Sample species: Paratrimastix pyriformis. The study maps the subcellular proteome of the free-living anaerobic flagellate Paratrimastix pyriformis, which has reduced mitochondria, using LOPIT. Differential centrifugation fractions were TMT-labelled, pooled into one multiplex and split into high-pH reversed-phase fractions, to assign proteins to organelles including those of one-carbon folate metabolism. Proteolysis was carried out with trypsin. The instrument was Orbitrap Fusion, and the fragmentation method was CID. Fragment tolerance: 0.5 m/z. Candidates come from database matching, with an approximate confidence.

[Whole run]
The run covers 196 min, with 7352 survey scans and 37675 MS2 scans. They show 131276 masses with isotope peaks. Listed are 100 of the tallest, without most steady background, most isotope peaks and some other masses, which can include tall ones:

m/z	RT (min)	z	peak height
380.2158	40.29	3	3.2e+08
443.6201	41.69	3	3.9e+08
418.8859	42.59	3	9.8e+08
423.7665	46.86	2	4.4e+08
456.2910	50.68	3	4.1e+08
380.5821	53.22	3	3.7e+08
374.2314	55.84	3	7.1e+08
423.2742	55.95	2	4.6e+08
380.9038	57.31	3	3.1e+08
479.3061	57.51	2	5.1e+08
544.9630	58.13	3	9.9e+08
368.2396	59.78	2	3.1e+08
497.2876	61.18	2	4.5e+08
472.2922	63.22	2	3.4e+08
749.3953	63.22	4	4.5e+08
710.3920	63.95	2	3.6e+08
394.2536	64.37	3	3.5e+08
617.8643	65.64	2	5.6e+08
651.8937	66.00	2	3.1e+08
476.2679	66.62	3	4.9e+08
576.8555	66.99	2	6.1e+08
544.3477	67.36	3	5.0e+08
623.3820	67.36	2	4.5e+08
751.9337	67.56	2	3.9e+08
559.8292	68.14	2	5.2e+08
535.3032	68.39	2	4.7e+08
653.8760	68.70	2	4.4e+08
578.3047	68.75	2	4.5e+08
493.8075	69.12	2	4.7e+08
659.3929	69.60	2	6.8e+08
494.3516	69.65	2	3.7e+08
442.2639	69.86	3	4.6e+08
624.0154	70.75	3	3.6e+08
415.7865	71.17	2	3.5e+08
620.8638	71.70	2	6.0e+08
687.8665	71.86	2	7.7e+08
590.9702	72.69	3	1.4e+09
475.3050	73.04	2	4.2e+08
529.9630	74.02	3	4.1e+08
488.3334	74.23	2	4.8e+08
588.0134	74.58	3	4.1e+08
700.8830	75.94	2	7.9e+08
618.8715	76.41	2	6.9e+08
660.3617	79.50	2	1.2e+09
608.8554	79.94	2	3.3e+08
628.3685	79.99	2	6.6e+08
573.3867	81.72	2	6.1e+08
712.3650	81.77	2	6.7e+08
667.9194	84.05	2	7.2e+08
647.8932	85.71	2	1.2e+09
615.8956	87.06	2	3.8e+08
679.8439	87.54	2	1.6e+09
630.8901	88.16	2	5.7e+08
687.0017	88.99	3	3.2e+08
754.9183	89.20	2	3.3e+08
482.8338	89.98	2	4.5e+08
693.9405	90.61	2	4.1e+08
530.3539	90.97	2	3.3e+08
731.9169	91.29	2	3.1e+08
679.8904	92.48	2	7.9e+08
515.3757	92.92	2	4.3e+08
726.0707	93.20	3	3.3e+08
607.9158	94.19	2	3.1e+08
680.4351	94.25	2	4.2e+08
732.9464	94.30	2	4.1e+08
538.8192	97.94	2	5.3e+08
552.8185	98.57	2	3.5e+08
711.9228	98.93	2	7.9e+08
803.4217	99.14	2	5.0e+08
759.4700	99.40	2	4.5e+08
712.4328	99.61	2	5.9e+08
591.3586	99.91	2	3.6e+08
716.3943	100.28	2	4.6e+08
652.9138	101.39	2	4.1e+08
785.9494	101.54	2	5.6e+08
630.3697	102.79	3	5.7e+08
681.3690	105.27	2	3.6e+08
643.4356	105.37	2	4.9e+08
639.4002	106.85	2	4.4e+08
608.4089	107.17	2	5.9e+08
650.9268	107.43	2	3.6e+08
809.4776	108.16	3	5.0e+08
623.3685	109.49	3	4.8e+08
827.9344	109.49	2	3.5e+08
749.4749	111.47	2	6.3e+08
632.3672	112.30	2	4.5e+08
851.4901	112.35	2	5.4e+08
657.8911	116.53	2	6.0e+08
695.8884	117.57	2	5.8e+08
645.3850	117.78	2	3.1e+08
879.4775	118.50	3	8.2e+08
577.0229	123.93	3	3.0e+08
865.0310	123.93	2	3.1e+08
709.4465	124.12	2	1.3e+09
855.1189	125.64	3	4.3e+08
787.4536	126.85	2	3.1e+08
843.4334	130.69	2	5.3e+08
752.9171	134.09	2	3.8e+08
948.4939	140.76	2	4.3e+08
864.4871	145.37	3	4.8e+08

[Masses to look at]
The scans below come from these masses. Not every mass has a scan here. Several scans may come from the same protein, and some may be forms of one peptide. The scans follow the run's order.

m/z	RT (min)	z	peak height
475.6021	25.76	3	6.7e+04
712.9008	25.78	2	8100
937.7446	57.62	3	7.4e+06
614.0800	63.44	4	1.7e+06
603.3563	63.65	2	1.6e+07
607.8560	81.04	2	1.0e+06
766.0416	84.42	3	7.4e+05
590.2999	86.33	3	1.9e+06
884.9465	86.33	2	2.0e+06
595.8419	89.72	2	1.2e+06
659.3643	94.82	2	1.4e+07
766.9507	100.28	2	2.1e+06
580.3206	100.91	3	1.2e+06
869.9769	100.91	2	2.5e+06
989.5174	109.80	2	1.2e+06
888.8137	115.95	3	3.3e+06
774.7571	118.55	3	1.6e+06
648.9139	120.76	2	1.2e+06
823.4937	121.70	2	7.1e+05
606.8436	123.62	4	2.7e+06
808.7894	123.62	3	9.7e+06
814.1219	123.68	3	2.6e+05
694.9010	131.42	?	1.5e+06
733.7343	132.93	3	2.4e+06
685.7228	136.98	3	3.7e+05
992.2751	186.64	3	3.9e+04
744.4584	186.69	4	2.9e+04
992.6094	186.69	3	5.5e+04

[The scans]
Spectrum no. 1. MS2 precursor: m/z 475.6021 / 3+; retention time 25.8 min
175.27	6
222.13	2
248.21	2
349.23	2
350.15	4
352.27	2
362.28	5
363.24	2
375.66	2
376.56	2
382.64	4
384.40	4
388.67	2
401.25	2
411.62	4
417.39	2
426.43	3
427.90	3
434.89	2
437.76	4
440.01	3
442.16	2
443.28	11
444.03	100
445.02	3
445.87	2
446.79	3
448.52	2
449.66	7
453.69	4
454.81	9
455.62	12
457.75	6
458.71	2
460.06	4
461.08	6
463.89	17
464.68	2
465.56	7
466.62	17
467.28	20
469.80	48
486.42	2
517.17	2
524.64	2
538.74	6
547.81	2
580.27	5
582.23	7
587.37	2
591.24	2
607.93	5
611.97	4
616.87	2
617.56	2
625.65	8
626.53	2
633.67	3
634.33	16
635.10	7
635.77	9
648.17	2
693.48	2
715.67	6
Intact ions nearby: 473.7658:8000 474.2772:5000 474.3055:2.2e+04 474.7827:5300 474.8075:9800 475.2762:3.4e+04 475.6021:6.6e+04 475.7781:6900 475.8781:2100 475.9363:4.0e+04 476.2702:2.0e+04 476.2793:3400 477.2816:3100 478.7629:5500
Marked peaks: 443.28: b2 or y9(2+) | 469.80: p-H2O(3+)
Suggested sequence: (tmt)-GRPGIGATHSSR
Chance of being right: 0.99

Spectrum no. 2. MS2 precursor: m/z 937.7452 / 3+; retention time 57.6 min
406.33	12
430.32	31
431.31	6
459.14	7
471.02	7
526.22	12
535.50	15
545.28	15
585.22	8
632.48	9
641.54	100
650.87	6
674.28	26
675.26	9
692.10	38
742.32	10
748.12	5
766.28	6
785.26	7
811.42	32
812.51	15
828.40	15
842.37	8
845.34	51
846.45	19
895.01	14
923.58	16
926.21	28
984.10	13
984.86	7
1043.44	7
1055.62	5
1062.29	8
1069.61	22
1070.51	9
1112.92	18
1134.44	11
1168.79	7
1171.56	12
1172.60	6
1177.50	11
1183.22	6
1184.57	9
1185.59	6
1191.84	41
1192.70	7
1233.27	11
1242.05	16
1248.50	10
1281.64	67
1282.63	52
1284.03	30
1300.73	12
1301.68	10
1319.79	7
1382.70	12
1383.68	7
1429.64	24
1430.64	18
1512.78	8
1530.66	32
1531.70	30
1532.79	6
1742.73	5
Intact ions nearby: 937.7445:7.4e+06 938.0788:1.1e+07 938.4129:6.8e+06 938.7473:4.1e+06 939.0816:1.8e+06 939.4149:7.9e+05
Marked peaks: 406.33: y7(2+) | 430.32: y4 | 431.31: y4+i | 459.14: b4 | 471.02: y8(2+) | 535.50: y9(2+) | 545.28: y5 | 641.54: y11(2+) | 650.87: b11(2+) | 674.28: y6 | 675.26: y6+i | 692.10: y12(2+) | 742.32: y19(3+) | 785.26: y20(3+) | 811.42: y7 | 812.51: y7+i | 828.40: b7-NH3 or y21(3+) | 845.34: b7 | 846.45: b7+i | 895.01: y23(3+) | 984.10: y17(2+) | 1043.44: b9 | 1062.29: y18(2+) | 1069.61: b18(2+) or y9 | 1112.92: y19(2+) | 1134.44: b19(2+) | 1171.56: b10 | 1172.60: b10+i | 1177.50: y20(2+) | 1184.57: y10 | 1185.59: y10+i | 1191.84: b20(2+) | 1248.50: b21(2+) | 1281.64: y11 | 1282.63: y11+i | 1284.03: b22(2+) | 1300.73: b11 | 1301.68: b11+i | 1382.70: y12 | 1383.68: y12+i | 1429.64: b12 | 1430.64: b12+i | 1512.78: b13-H2O | 1530.66: b13 | 1531.70: b13+i | 1742.73: b15
Suggested sequence: (ac)-SAEEETRPTQEETPDEEHEDLAAR
Chance of being right: 0.99

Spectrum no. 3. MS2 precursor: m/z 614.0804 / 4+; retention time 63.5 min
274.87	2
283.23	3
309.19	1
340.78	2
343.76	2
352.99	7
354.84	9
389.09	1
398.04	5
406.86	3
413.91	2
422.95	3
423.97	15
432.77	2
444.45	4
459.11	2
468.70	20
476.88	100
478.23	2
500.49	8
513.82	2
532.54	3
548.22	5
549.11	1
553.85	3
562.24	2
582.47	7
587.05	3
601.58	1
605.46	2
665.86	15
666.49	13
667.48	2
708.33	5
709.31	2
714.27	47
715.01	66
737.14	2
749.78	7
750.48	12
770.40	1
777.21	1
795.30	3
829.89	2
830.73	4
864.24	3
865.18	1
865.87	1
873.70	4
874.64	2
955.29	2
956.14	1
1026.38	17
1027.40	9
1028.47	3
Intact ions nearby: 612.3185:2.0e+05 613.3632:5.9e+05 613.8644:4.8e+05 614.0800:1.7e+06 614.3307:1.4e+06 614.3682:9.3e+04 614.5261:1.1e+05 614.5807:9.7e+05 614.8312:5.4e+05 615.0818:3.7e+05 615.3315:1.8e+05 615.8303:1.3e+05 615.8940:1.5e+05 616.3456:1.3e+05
Marked peaks: 354.84: b4(2+) | 459.11: b2-H2O | 476.88: y11(3+) | 548.22: b3 | 549.11: b3+i | 665.86: y10(2+) | 708.33: b4 | 709.31: b4+i | 714.27: y11(2+) | 795.30: b5 | 829.89: y13(2+) | 873.70: y14(2+) | 955.29: b6 | 956.14: b6+i | 1026.38: b7 | 1027.40: b7+i
Suggested sequence: (tmt)-SC(cam)AC(cam)SC(cam)APPAVHRPILAK(tmt)
Chance of being right: 0.99

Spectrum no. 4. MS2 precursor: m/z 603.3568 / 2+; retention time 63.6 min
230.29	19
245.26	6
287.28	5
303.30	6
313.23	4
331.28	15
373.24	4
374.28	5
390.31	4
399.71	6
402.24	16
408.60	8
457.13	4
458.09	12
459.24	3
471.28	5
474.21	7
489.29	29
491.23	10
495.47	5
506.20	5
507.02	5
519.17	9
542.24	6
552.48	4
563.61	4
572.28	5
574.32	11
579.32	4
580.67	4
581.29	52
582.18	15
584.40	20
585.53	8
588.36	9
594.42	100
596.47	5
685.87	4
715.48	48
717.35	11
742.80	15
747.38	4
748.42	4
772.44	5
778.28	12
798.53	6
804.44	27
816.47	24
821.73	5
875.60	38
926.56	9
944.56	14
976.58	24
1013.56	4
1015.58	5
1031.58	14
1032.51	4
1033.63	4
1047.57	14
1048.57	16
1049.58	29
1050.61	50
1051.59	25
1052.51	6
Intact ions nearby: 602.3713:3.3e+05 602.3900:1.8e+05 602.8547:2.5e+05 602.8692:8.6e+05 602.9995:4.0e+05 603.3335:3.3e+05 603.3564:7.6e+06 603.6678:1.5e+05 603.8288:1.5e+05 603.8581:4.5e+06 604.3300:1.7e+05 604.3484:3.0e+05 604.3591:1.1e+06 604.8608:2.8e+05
Marked peaks: 303.30: a1 | 331.28: b1 | 373.24: y3-NH3 | 374.28: a2 | 390.31: y3 | 402.24: b2 | 471.28: b3-H2O | 474.21: y4-NH3 | 489.29: b3 | 491.23: y4 | 574.32: a4 | 584.40: b4-H2O | 585.53: b4-H2O+i | 594.42: p-H2O(2+) | 715.48: b5 | 717.35: y6 | 798.53: b6-H2O | 804.44: y7 | 816.47: b6 | 875.60: y8 | 926.56: b7-H2O | 944.56: b7 | 1013.56: b8-H2O | 1031.58: b8 | 1032.51: b8+i
Suggested sequence: (tmt)-TASILTQSR
Chance of being right: 0.99

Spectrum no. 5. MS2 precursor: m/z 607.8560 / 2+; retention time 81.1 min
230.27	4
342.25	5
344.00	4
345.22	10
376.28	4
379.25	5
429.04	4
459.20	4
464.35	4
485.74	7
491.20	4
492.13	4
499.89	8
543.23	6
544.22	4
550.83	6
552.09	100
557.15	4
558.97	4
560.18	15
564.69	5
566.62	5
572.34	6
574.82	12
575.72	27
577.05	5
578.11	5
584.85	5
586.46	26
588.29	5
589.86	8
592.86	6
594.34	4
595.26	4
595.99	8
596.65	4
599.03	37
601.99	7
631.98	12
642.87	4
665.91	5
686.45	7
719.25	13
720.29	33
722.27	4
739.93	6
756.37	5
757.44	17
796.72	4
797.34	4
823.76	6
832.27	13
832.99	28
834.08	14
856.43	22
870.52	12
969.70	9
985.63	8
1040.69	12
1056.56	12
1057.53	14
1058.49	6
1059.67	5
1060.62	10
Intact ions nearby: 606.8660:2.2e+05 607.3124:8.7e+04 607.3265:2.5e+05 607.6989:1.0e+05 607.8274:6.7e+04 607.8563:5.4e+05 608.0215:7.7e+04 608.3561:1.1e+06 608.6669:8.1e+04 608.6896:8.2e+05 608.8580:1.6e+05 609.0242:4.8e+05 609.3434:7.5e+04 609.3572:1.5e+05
Marked peaks: 342.25: y3-NH3 | 345.22: b1 | 459.20: b2 | 572.34: b3 | 599.03: p-H2O(2+) | 686.45: b4 | 757.44: b5 | 856.43: b6 | 870.52: y8 | 969.70: b7 | 1040.69: b8
Suggested sequence: (tmt)-DNLNAVLAR
Chance of being right: 0.98

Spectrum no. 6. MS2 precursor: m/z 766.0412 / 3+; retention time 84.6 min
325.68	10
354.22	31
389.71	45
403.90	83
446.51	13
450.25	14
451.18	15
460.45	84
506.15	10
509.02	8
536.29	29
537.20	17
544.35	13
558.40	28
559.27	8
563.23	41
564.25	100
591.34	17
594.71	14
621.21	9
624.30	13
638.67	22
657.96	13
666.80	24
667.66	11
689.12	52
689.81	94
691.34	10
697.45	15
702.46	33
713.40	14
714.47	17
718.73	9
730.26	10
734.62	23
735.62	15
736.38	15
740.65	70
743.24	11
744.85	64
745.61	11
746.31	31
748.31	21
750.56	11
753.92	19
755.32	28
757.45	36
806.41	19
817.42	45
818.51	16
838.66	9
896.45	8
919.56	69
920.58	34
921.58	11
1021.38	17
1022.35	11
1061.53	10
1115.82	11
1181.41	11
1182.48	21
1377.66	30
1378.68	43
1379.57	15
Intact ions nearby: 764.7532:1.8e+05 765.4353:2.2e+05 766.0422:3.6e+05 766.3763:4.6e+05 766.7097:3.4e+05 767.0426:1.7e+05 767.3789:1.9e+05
Marked peaks: 325.68: b4(2+) | 354.22: b5(2+) | 403.90: b6(2+) | 460.45: b7(2+) | 506.15: y4 | 509.02: b8(2+) | 558.40: b9(2+) | 591.34: y10(2+) | 621.21: y5 | 638.67: b10(2+) or y17(3+) | 657.96: b11-H2O(2+) | 666.80: b11(2+) | 689.12: y12(2+) | 740.65: b12(2+) | 746.31: y13(2+) | 806.41: b6 | 817.42: y7 | 818.51: y7+i | 838.66: b14(2+) | 919.56: b7 | 920.58: b7+i | 1021.38: y9 | 1022.35: y9+i | 1061.53: b18(2+) | 1115.82: b9 | 1181.41: y10 | 1377.66: y12
Suggested sequence: (tmt)-GPHEGVLPVC(cam)GM(ox)PVDEMAR
Chance of being right: 0.99

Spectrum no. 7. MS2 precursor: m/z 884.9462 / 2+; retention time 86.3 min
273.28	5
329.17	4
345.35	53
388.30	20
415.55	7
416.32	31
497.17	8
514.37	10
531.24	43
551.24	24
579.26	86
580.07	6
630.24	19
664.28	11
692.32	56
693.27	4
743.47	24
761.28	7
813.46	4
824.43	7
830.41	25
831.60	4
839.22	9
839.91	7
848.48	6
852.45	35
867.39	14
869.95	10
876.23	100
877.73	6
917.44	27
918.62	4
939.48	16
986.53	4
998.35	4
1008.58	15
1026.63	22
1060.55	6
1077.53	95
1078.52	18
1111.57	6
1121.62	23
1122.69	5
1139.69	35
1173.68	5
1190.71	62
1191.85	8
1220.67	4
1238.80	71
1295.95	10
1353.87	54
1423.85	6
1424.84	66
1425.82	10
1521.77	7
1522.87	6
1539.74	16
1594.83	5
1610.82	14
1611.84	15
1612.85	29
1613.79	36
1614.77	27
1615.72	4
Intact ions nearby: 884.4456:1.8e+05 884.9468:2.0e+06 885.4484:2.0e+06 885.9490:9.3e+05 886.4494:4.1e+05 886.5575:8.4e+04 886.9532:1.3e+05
Marked peaks: 329.17: y3-NH3 | 345.35: b1 | 388.30: a2 | 416.32: b2 | 514.37: y5-NH3 | 531.24: y5 | 551.24: a3 | 579.26: b3 | 580.07: b3+i | 630.24: y6 | 664.28: a4 | 692.32: b4 | 693.27: b4+i | 743.47: y7 | 813.46: y8-NH3 | 824.43: a5 | 830.41: y8 | 831.60: y8+i | 852.45: b5 | 876.23: p-H2O(2+) | 917.44: y9 | 918.62: y9+i | 939.48: b6 | 1008.58: b7-H2O | 1026.63: b7 | 1060.55: y10-NH3 | 1077.53: y10 | 1078.52: y10+i | 1111.57: a8 | 1121.62: b8-H2O | 1122.69: b8-H2O+i | 1139.69: b8 | 1173.68: y11-NH3 | 1190.71: y11 | 1191.85: y11+i | 1220.67: b9-H2O | 1238.80: b9 | 1295.95: b10 | 1353.87: y12 | 1423.85: b11 | 1424.84: y13 | 1425.82: y13+i | 1594.83: b13
Suggested sequence: (tmt)-DAYIC(cam)SSLVGQNGR
Chance of being right: 0.99

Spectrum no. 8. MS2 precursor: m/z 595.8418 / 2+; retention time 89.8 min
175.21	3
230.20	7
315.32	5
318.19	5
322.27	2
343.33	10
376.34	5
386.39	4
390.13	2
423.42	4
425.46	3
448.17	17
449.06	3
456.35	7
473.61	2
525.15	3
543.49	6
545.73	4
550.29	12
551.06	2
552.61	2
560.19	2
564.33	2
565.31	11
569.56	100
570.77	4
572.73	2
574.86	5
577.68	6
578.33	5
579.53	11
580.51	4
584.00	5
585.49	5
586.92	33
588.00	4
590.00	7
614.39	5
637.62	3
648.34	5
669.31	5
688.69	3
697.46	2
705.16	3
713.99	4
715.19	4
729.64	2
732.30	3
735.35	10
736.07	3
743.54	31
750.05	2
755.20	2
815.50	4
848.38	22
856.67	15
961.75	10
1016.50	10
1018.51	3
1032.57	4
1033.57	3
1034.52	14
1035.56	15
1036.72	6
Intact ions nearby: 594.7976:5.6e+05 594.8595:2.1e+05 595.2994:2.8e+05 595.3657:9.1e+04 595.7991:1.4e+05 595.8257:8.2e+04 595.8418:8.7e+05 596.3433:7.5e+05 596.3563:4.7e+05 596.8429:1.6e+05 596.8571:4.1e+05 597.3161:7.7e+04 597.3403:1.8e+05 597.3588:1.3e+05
Marked peaks: 175.21: y1 | 315.32: a1 | 318.19: y2-NH3 | 343.33: b1 | 448.17: y3 | 449.06: y3+i | 456.35: b2 | 543.49: b3 | 560.19: y4-NH3 | 586.92: p-H2O(2+) | 614.39: b4 | 648.34: y5 | 735.35: y6 | 743.54: b5 | 848.38: y7 | 856.67: b6 | 1016.50: b7
Suggested sequence: (tmt)-LLSAELC(cam)R
Chance of being right: 0.99

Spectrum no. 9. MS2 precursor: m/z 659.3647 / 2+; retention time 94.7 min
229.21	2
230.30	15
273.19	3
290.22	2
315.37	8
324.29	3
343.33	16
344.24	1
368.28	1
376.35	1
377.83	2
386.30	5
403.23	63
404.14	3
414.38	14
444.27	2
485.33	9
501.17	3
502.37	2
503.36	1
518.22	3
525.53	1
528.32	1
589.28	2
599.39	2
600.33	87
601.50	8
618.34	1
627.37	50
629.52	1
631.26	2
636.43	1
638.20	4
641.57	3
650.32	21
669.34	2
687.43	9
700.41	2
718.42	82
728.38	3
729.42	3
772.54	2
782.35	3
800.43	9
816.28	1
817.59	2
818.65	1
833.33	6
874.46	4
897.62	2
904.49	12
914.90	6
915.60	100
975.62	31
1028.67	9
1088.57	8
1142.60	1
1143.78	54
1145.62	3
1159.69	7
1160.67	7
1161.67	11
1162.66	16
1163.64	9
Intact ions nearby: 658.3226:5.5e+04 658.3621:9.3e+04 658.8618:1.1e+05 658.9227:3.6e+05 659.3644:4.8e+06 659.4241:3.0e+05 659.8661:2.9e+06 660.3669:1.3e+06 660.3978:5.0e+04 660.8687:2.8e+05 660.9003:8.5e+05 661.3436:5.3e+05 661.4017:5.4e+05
Marked peaks: 273.19: y2-NH3 | 290.22: y2 | 315.37: a1 | 343.33: b1 | 403.23: y3 | 404.14: y3+i | 414.38: b2 | 485.33: b3 | 518.22: y4 | 600.33: b4 | 601.50: b4+i | 631.26: y5 | 650.32: p-H2O(2+) | 669.34: b5-H2O | 687.43: b5 | 700.41: y6-H2O | 718.42: y6 | 772.54: a6 | 800.43: b6 | 833.33: y7 | 904.49: y8 | 915.60: b7 | 975.62: y9 | 1028.67: b8 | 1143.78: b9
Suggested sequence: (tmt)-LAADSLDLDR
Chance of being right: 0.99

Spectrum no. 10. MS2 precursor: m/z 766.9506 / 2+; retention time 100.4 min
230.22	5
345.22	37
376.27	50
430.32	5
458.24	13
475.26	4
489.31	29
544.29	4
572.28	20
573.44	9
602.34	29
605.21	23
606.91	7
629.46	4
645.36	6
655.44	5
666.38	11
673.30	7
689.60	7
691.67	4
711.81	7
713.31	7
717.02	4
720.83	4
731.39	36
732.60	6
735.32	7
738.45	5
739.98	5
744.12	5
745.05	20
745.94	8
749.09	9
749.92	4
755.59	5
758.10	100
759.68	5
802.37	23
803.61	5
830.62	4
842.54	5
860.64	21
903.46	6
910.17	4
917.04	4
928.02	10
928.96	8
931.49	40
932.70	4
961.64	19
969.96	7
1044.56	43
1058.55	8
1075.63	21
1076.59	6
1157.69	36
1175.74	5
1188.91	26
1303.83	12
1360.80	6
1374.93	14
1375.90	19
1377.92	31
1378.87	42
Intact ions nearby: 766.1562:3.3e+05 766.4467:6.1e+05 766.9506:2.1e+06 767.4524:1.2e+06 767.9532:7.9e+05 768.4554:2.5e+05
Marked peaks: 345.22: b1 | 376.27: y1 | 430.32: a2 | 458.24: b2 | 489.31: y2 | 544.29: a3 | 572.28: b3 | 573.44: b3+i | 602.34: y3 | 645.36: a4 | 655.44: b4-H2O | 673.30: b4 | 731.39: y4 | 758.10: p-H2O(2+) | 802.37: b5 | 842.54: y5-H2O | 860.64: y5 | 903.46: a6 | 931.49: b6 | 961.64: y6 | 1044.56: b7 | 1058.55: y7-NH3 | 1075.63: y7 | 1076.59: y7+i | 1157.69: b8 | 1188.91: y8
Suggested sequence: (tmt)-DLNTEELIK(tmt)
Chance of being right: 0.99

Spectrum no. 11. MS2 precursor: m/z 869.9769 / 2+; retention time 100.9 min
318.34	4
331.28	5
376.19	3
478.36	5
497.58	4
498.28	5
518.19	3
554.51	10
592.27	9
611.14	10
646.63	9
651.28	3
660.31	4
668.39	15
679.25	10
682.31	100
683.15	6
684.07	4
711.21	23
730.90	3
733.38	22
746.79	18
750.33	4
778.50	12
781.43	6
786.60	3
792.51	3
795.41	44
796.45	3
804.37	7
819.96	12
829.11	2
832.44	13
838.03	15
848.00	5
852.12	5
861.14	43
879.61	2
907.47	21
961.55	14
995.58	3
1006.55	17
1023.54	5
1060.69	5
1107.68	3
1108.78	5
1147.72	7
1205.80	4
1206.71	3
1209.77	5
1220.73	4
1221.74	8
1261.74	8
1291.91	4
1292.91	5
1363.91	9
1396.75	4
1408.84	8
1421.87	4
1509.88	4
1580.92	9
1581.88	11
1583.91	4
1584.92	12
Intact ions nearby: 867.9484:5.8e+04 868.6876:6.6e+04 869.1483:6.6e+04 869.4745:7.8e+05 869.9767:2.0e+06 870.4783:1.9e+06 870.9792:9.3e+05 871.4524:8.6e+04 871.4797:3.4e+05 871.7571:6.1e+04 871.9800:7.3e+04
Marked peaks: 331.28: b1 | 376.19: y3 | 478.36: b2 | 592.27: b3 | 651.28: a4 | 679.25: b4 | 682.31: b8(2+) | 733.38: y4 | 778.50: b5 | 795.41: b10(2+) | 832.44: y5 | 861.14: p-H2O(2+) | 907.47: b6 | 961.55: y6 | 1006.55: b7 | 1060.69: y7 | 1147.72: y8 | 1261.74: y9 | 1363.91: b8 | 1408.84: y10
Suggested sequence: (tmt)-TFNSVEVK(tmt)PEM
Chance of being right: 0.99

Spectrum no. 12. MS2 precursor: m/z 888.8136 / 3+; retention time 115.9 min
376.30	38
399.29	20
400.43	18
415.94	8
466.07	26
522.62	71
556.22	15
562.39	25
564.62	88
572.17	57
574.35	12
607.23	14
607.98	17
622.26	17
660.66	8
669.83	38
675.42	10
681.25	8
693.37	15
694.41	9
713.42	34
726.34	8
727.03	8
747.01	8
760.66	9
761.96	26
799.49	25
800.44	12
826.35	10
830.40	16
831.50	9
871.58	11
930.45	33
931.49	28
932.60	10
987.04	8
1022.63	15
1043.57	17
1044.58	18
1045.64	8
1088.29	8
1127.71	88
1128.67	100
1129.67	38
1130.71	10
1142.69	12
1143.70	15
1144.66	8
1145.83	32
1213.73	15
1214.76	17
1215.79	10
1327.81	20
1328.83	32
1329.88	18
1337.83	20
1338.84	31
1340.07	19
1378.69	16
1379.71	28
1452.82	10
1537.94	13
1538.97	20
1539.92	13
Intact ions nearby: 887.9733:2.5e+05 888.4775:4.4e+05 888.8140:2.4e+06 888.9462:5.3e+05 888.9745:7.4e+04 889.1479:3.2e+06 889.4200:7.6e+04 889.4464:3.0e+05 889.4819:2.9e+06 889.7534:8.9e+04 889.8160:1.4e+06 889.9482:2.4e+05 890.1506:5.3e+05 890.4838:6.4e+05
Marked peaks: 376.30: y1 | 415.94: y5(2+) | 522.62: b9(2+) | 564.62: y8(2+) | 572.17: b10(2+) | 574.35: b4 | 622.26: y3 | 669.83: y10(2+) | 675.42: y4-H2O | 693.37: y4 | 694.41: y4+i | 726.34: y11(2+) | 760.66: b14-H2O(2+) | 761.96: y12(2+) | 799.49: b7 | 800.44: b7+i | 830.40: y5 | 831.50: y5+i | 930.45: b8 | 1043.57: b9 | 1127.71: y8 | 1142.69: b10 | 1213.73: b11 | 1327.81: b12 | 1337.83: y10 | 1537.94: b14
Suggested sequence: (tmt)-SLGSPAGMLVANPIPAEHAMDK(tmt)
Chance of being right: 0.99

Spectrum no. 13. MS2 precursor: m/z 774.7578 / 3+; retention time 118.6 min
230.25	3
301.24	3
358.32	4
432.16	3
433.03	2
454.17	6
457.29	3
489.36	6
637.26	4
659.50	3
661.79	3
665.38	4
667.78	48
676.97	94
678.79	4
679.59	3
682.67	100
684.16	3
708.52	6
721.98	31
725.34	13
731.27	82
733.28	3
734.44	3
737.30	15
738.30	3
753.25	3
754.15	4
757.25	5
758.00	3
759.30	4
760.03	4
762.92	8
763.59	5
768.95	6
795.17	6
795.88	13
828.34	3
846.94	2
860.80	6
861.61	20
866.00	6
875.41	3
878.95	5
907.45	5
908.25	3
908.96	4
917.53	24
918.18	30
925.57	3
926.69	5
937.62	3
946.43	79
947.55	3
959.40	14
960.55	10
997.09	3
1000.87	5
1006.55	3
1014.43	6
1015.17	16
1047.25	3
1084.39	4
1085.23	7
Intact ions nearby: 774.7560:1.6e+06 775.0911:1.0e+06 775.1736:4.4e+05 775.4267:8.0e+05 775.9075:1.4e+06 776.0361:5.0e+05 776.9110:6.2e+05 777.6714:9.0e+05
Compared with scan 11, the neutral mass is about 583.31 Da heavier. Recurring here: scan 11's b6, b7, b8(2+) and b10(2+). Shifted by that mass: scan 11's y3 to 959.40 (y8 here).
Marked peaks: 432.16: y3 | 489.36: y4 | 676.97: b14(3+) | 682.67: b8(2+) | 708.52: y10(2+) | 721.98: b9-H2O(2+) | 731.27: b9(2+) or b15(3+) | 733.28: y6 | 795.88: b10(2+) | 866.00: y13(2+) | 907.45: b6 | 908.25: b6+i | 917.53: b12(2+) | 946.43: b13(2+) | 959.40: y8 | 960.55: y8+i | 1006.55: b7
Suggested sequence: (tmt)-TFNSVEVK(tmt)PEMIGHYL
Chance of being right: 0.99

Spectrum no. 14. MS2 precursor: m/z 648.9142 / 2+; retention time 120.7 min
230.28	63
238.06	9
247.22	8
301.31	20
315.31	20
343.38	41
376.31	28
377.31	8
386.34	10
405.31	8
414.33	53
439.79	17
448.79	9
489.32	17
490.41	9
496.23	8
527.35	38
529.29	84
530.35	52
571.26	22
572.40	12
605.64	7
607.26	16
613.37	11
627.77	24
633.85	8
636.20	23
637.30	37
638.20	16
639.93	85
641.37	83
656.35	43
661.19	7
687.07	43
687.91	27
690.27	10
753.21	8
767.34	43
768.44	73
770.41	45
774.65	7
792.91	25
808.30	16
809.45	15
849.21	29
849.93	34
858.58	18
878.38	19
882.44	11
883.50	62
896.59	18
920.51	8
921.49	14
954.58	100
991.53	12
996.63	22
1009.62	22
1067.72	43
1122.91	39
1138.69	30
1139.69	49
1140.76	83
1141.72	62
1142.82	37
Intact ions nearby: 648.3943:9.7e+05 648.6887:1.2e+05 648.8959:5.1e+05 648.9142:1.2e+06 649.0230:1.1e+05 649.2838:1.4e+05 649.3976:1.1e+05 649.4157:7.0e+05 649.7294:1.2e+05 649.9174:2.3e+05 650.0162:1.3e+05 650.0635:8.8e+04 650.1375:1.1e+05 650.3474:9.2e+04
Marked peaks: 315.31: a1 | 343.38: b1 | 386.34: a2 | 414.33: b2 | 527.35: b3 | 613.37: a4 | 639.93: p-H2O(2+) | 641.37: b4 | 656.35: y6 | 770.41: y7 | 883.50: y8 | 896.59: b7 | 954.58: y9 | 991.53: b8-H2O | 1009.62: b8
Suggested sequence: (tmt)-LALNPASLIR
Chance of being right: 0.99

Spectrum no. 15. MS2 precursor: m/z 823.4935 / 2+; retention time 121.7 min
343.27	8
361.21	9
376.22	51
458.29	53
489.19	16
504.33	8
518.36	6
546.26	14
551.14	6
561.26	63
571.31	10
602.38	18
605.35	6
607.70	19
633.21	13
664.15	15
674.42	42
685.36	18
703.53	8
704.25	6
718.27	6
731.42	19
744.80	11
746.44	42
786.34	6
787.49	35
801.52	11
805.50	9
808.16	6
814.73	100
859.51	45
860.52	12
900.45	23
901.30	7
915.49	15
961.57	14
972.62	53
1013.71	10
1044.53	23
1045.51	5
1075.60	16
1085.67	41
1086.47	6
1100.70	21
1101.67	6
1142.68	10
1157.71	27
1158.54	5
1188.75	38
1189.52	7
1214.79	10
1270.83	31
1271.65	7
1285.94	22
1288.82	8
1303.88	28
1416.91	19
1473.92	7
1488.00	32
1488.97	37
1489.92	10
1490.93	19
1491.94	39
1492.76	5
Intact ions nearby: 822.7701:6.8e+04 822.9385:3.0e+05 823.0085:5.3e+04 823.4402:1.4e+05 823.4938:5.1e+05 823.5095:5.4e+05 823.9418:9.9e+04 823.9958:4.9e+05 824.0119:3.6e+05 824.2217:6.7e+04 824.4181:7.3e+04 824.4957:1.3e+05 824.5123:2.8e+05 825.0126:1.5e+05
Compared with scan 10, this peptide measures about 113.09 Da heavier. The peaks in common include that scan's y1, y2, y3, y4, y6, y7 and y8. Shifted by that mass: scan 10's b1 to 458.29 (b2 here), b2 to 571.31 (b3 here), b3 to 685.36 (b4 here), b4 to 786.34 (b5 here), b5 to 915.49 (b6 here).
Marked peaks: 343.27: b1 | 376.22: y1 | 458.29: b2 | 489.19: y2 | 571.31: b3 | 602.38: y3 | 685.36: b4 | 731.42: y4 | 786.34: b5 | 814.73: p-H2O(2+) | 915.49: b6 | 961.57: y6 | 1044.53: b7 | 1045.51: b7+i | 1075.60: y7 | 1157.71: b8 | 1158.54: b8+i | 1188.75: y8 | 1270.83: b9 | 1271.65: b9+i | 1303.88: y9
Suggested sequence: (tmt)-LDLNTEELIK(tmt)
Chance of being right: 0.99

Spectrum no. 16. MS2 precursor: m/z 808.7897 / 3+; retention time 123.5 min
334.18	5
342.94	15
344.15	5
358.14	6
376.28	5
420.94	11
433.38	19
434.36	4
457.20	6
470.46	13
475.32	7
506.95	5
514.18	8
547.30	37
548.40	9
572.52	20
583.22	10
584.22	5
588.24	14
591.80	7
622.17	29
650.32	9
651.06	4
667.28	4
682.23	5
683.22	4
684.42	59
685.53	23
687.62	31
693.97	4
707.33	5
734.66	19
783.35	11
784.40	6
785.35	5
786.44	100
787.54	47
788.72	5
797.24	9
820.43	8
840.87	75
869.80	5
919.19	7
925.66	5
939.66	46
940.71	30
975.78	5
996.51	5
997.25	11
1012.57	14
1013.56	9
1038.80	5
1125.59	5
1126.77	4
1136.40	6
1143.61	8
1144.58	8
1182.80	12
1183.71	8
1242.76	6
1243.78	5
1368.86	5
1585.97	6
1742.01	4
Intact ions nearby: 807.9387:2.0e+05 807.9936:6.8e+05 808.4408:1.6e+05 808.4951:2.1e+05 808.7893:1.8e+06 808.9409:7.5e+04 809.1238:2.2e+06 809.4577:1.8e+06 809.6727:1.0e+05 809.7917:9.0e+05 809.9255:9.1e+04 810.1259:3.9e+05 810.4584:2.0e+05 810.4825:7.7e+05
Marked peaks: 342.94: y4(2+) | 376.28: y1 | 420.94: y6(2+) | 433.38: y2 | 434.36: y2+i | 457.20: b2-H2O | 470.46: y7(2+) | 475.32: b2 | 547.30: y3 | 548.40: y3+i | 572.52: b8(2+) | 583.22: y10-H2O(2+) or y10-NH3(2+) | 588.24: b3 | 591.80: y10(2+) | 622.17: b9(2+) | 650.32: b10(2+) | 684.42: y4 | 685.53: y4+i | 687.62: b4 | 693.97: b11(2+) | 734.66: b12-H2O(2+) | 783.35: y5 | 784.40: y5+i | 786.44: b5 | 787.54: b5+i | 820.43: y14(2+) | 840.87: y6 | 869.80: y15(2+) | 919.19: y16(2+) | 939.66: y7 or b16(2+) | 975.78: y17(2+) | 996.51: b17(2+) | 1012.57: b7 | 1013.56: b7+i | 1038.80: y8 | 1143.61: b8 | 1182.80: y10 | 1183.71: y10+i | 1242.76: b9 | 1243.78: b9+i | 1368.86: b11-H2O
Suggested sequence: (tmt)-NMIVVPEMVGSVVGVHNGK(tmt)
Chance of being right: 0.99

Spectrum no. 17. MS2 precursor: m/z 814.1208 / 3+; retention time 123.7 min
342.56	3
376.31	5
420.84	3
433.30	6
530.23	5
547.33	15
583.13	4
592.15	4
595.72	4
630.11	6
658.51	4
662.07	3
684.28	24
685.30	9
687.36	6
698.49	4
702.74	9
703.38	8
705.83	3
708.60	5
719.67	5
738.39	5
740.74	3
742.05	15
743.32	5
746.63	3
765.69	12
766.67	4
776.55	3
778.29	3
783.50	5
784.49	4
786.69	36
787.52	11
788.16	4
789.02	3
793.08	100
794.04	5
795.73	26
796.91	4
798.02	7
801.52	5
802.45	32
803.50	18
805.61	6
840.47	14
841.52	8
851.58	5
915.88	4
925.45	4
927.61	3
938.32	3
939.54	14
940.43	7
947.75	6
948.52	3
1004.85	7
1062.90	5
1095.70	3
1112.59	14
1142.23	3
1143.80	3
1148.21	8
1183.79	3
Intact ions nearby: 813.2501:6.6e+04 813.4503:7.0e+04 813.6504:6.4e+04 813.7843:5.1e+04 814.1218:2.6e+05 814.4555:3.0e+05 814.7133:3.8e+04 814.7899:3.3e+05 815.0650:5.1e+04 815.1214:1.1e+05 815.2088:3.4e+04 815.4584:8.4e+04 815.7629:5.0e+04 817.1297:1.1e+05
Against scan 16, this peptide measures about 15.99 Da heavier. Shared peaks include scan 16's y1, y2, y3, y4, y5 and y6. Moved by the same mass: scan 16's b4 to 703.38, b5 to 802.45.
Marked peaks: 376.31: y1 | 433.30: y2 | 547.33: y3 | 684.28: y4 | 685.30: y4+i | 703.38: b4 | 783.50: y5 | 802.45: b5 | 803.50: b5+i | 840.47: y6 | 841.52: y6+i | 939.54: y7 | 940.43: y7+i
Suggested sequence: (tmt)-NM(ox)IVVPEMVGSVVGVHNGK(tmt)
Chance of being right: 0.75
Alternatives: (tmt)-NMIVVPEM(ox)VGSVVGVHNGK(tmt) (0.25)
Same sequence; the site is what is uncertain.

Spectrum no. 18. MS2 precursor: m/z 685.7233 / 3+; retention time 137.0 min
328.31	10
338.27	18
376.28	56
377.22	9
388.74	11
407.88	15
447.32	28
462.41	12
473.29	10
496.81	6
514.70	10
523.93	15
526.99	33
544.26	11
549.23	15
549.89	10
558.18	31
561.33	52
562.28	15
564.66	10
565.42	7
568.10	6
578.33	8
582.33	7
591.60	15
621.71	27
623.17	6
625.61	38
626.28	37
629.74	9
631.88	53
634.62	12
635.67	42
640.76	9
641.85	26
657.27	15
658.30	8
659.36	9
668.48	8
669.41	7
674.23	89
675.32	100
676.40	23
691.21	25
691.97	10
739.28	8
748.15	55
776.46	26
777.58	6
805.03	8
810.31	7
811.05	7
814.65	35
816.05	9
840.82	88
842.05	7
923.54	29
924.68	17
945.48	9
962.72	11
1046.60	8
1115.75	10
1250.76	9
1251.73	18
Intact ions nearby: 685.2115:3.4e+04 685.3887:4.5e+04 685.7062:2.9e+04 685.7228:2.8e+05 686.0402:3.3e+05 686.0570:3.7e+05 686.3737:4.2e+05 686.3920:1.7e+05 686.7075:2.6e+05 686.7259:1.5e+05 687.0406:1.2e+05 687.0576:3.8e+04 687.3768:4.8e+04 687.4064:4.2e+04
Marked peaks: 376.28: y1 | 447.32: y2 | 462.41: b6(2+) | 526.99: b7(2+) | 561.33: y3 | 562.28: y3+i | 582.33: b8-H2O(2+) | 591.60: b8(2+) | 659.36: y10(2+) | 748.15: b11(2+) | 810.31: b5 | 840.82: b13(2+) | 923.54: b6 | 924.68: b6+i
Suggested sequence: (tmt)-FAQYALEESILNAK(tmt)
Chance of being right: 0.99

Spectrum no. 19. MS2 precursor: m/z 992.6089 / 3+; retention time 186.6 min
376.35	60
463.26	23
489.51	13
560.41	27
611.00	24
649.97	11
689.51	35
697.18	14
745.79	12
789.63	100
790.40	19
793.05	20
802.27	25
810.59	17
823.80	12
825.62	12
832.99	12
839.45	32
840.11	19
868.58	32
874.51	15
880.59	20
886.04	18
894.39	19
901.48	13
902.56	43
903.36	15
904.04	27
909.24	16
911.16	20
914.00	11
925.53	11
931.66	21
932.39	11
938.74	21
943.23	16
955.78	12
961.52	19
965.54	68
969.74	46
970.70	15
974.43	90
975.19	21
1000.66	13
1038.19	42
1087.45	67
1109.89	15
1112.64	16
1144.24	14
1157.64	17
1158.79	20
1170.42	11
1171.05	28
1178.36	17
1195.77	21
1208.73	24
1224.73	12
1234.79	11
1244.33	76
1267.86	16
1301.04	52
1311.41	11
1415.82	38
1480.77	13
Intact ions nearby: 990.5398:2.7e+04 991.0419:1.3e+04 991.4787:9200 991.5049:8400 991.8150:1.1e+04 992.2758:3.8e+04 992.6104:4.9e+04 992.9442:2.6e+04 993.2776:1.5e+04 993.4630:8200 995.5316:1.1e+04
Marked peaks: 376.35: y1 | 489.51: y2 | 560.41: y3 | 649.97: y11(2+) | 689.51: y4 | 697.18: b13(2+) | 839.45: b16(2+) | 868.58: b7 | 901.48: y6 | 914.00: y17(2+) | 932.39: b19(2+) | 965.54: b8 | 1000.66: y7 | 1038.19: b21(2+) | 1087.45: b22(2+) | 1144.24: b23(2+) | 1208.73: b24(2+) or y23-H2O(2+) | 1244.33: b25(2+) | 1301.04: b26(2+)
Suggested sequence: (tmt)-AIAGNIVPAIAATN(deam)AVAGGLVVIEAIK(tmt)
Chance of being right: 0.85

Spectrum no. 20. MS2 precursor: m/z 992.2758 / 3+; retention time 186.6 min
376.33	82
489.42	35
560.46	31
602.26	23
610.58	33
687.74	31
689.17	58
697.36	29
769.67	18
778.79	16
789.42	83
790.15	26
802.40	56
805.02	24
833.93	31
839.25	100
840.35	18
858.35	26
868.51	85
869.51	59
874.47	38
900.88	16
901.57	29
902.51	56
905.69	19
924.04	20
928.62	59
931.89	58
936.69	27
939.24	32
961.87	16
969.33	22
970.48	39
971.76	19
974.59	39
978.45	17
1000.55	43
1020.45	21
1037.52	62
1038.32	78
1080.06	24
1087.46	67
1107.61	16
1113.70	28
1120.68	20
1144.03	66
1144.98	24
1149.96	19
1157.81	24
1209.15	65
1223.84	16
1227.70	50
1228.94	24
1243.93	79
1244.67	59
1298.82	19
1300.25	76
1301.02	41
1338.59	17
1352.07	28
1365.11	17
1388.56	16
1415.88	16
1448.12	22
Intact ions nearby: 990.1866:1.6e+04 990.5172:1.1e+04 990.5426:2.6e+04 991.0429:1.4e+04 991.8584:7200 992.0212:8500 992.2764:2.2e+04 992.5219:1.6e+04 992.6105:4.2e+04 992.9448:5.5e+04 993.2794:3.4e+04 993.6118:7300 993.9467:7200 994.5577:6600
Against scan 19, the neutral mass is about 1.00 Da lighter. The peaks in common include that scan's b22(2+), b23(2+), b25(2+), y1, y2, y3, y6 and y7.
Marked peaks: 376.33: y1 | 489.42: y2 | 560.46: y3 | 697.36: b13(2+) | 789.42: b15(2+) | 802.40: y5 | 839.25: b16(2+) | 868.51: b7 | 869.51: b7+i | 874.47: b17(2+) | 901.57: y6 | 931.89: b19(2+) | 970.48: y18(2+) | 1000.55: y7 | 1037.52: b21(2+) | 1087.46: b22(2+) | 1113.70: y8 | 1144.03: b23(2+) | 1227.70: y10 | 1243.93: b25(2+) | 1298.82: y11 | 1300.25: b26(2+)
Suggested sequence: (tmt)-AIAGNIVPAIAATNAVAGGLVVIEAIK(tmt)
Chance of being right: 0.99

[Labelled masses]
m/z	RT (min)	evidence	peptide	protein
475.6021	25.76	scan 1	(tmt)-GRPGIGATHSSR	40S ribosomal protein S15-3 (A0ABQ8UHZ8)
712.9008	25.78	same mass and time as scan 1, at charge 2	(tmt)-GRPGIGATHSSR	40S ribosomal protein S15-3 (A0ABQ8UHZ8)
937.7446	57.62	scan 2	(ac)-SAEEETRPTQEETPDEEHEDLAAR	40S ribosomal protein S15-3 (A0ABQ8UHZ8)
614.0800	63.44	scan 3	(tmt)-SC(cam)AC(cam)SC(cam)APPAVHRPILAK(tmt)	Arsenite methyltransferase (A0ABQ8UHB6)
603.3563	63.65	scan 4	(tmt)-TASILTQSR	Arsenite methyltransferase (A0ABQ8UHB6)
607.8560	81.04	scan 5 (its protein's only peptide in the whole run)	(tmt)-DNLNAVLAR	Uncharacterized protein (A0ABQ8UL08) (rests on one peptide)
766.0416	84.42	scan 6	(tmt)-GPHEGVLPVC(cam)GM(ox)PVDEMAR	Arsenite methyltransferase (A0ABQ8UHB6)
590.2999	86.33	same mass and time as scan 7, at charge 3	(tmt)-DAYIC(cam)SSLVGQNGR	Arsenite methyltransferase (A0ABQ8UHB6)
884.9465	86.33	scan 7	(tmt)-DAYIC(cam)SSLVGQNGR	Arsenite methyltransferase (A0ABQ8UHB6)
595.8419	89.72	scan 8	(tmt)-LLSAELC(cam)R	Ankyrin repeat protein (A0ABQ8ULU4)
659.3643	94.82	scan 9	(tmt)-LAADSLDLDR	Arsenite methyltransferase (A0ABQ8UHB6)
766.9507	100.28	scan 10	(tmt)-DLNTEELIK(tmt)	40S ribosomal protein S15-3 (A0ABQ8UHZ8)
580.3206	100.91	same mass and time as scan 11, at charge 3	(tmt)-TFNSVEVK(tmt)PEM	40S ribosomal protein S15-3 (A0ABQ8UHZ8)
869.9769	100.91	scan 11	(tmt)-TFNSVEVK(tmt)PEM	40S ribosomal protein S15-3 (A0ABQ8UHZ8)
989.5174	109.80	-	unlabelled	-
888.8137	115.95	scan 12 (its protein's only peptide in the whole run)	(tmt)-SLGSPAGMLVANPIPAEHAMDK(tmt)	Pseudouridine-5'-phosphate glycosidase (A0ABQ8UQF5) (rests on one peptide)
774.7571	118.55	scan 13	(tmt)-TFNSVEVK(tmt)PEMIGHYL	40S ribosomal protein S15-3 (A0ABQ8UHZ8)
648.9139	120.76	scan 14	(tmt)-LALNPASLIR	SUMO-activating enzyme subunit uba-2 (A0ABQ8UUE8)
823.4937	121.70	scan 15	(tmt)-LDLNTEELIK(tmt)	40S ribosomal protein S15-3 (A0ABQ8UHZ8)
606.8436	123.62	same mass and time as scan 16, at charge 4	(tmt)-NMIVVPEMVGSVVGVHNGK(tmt)	40S ribosomal protein S15-3 (A0ABQ8UHZ8)
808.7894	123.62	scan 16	(tmt)-NMIVVPEMVGSVVGVHNGK(tmt)	40S ribosomal protein S15-3 (A0ABQ8UHZ8)
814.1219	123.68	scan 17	(tmt)-NM(ox)IVVPEMVGSVVGVHNGK(tmt) (site uncertain)	40S ribosomal protein S15-3 (A0ABQ8UHZ8)
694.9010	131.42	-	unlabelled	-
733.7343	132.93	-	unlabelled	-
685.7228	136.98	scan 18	(tmt)-FAQYALEESILNAK(tmt)	Ankyrin repeat protein (A0ABQ8ULU4)
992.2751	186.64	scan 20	(tmt)-AIAGNIVPAIAATNAVAGGLVVIEAIK(tmt)	SUMO-activating enzyme subunit uba-2 (A0ABQ8UUE8)
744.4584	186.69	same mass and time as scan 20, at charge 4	(tmt)-AIAGNIVPAIAATNAVAGGLVVIEAIK(tmt)	SUMO-activating enzyme subunit uba-2 (A0ABQ8UUE8)
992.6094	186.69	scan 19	(tmt)-AIAGNIVPAIAATN(deam)AVAGGLVVIEAIK(tmt)	SUMO-activating enzyme subunit uba-2 (A0ABQ8UUE8)

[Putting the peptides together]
- Scans 1, 2, 10, 11, 13, 15, 16 and 17: 7 peptides of 40S ribosomal protein S15-3 (PAPYR_5395, A0ABQ8UHZ8). These scans cover residues 2-25, 44-53, 100-134 and 147-158 of its 163 residues.
- Scans 3, 4, 6, 7 and 9: 5 peptides of Arsenite methyltransferase (PAPYR_6940, A0ABQ8UHB6). These scans cover residues 63-80, 115-128, 496-504, 515-533 and 681-690 of its 690 residues.
- Scans 8 and 18: 2 peptides of Ankyrin repeat protein (PAPYR_3540, A0ABQ8ULU4). These scans cover residues 60-81 of its 692 residues.
- Scans 14, 19 and 20: 2 peptides of SUMO-activating enzyme subunit uba-2 (PAPYR_766, A0ABQ8UUE8). These scans cover residues 853-879 and 961-970 of its 1113 residues.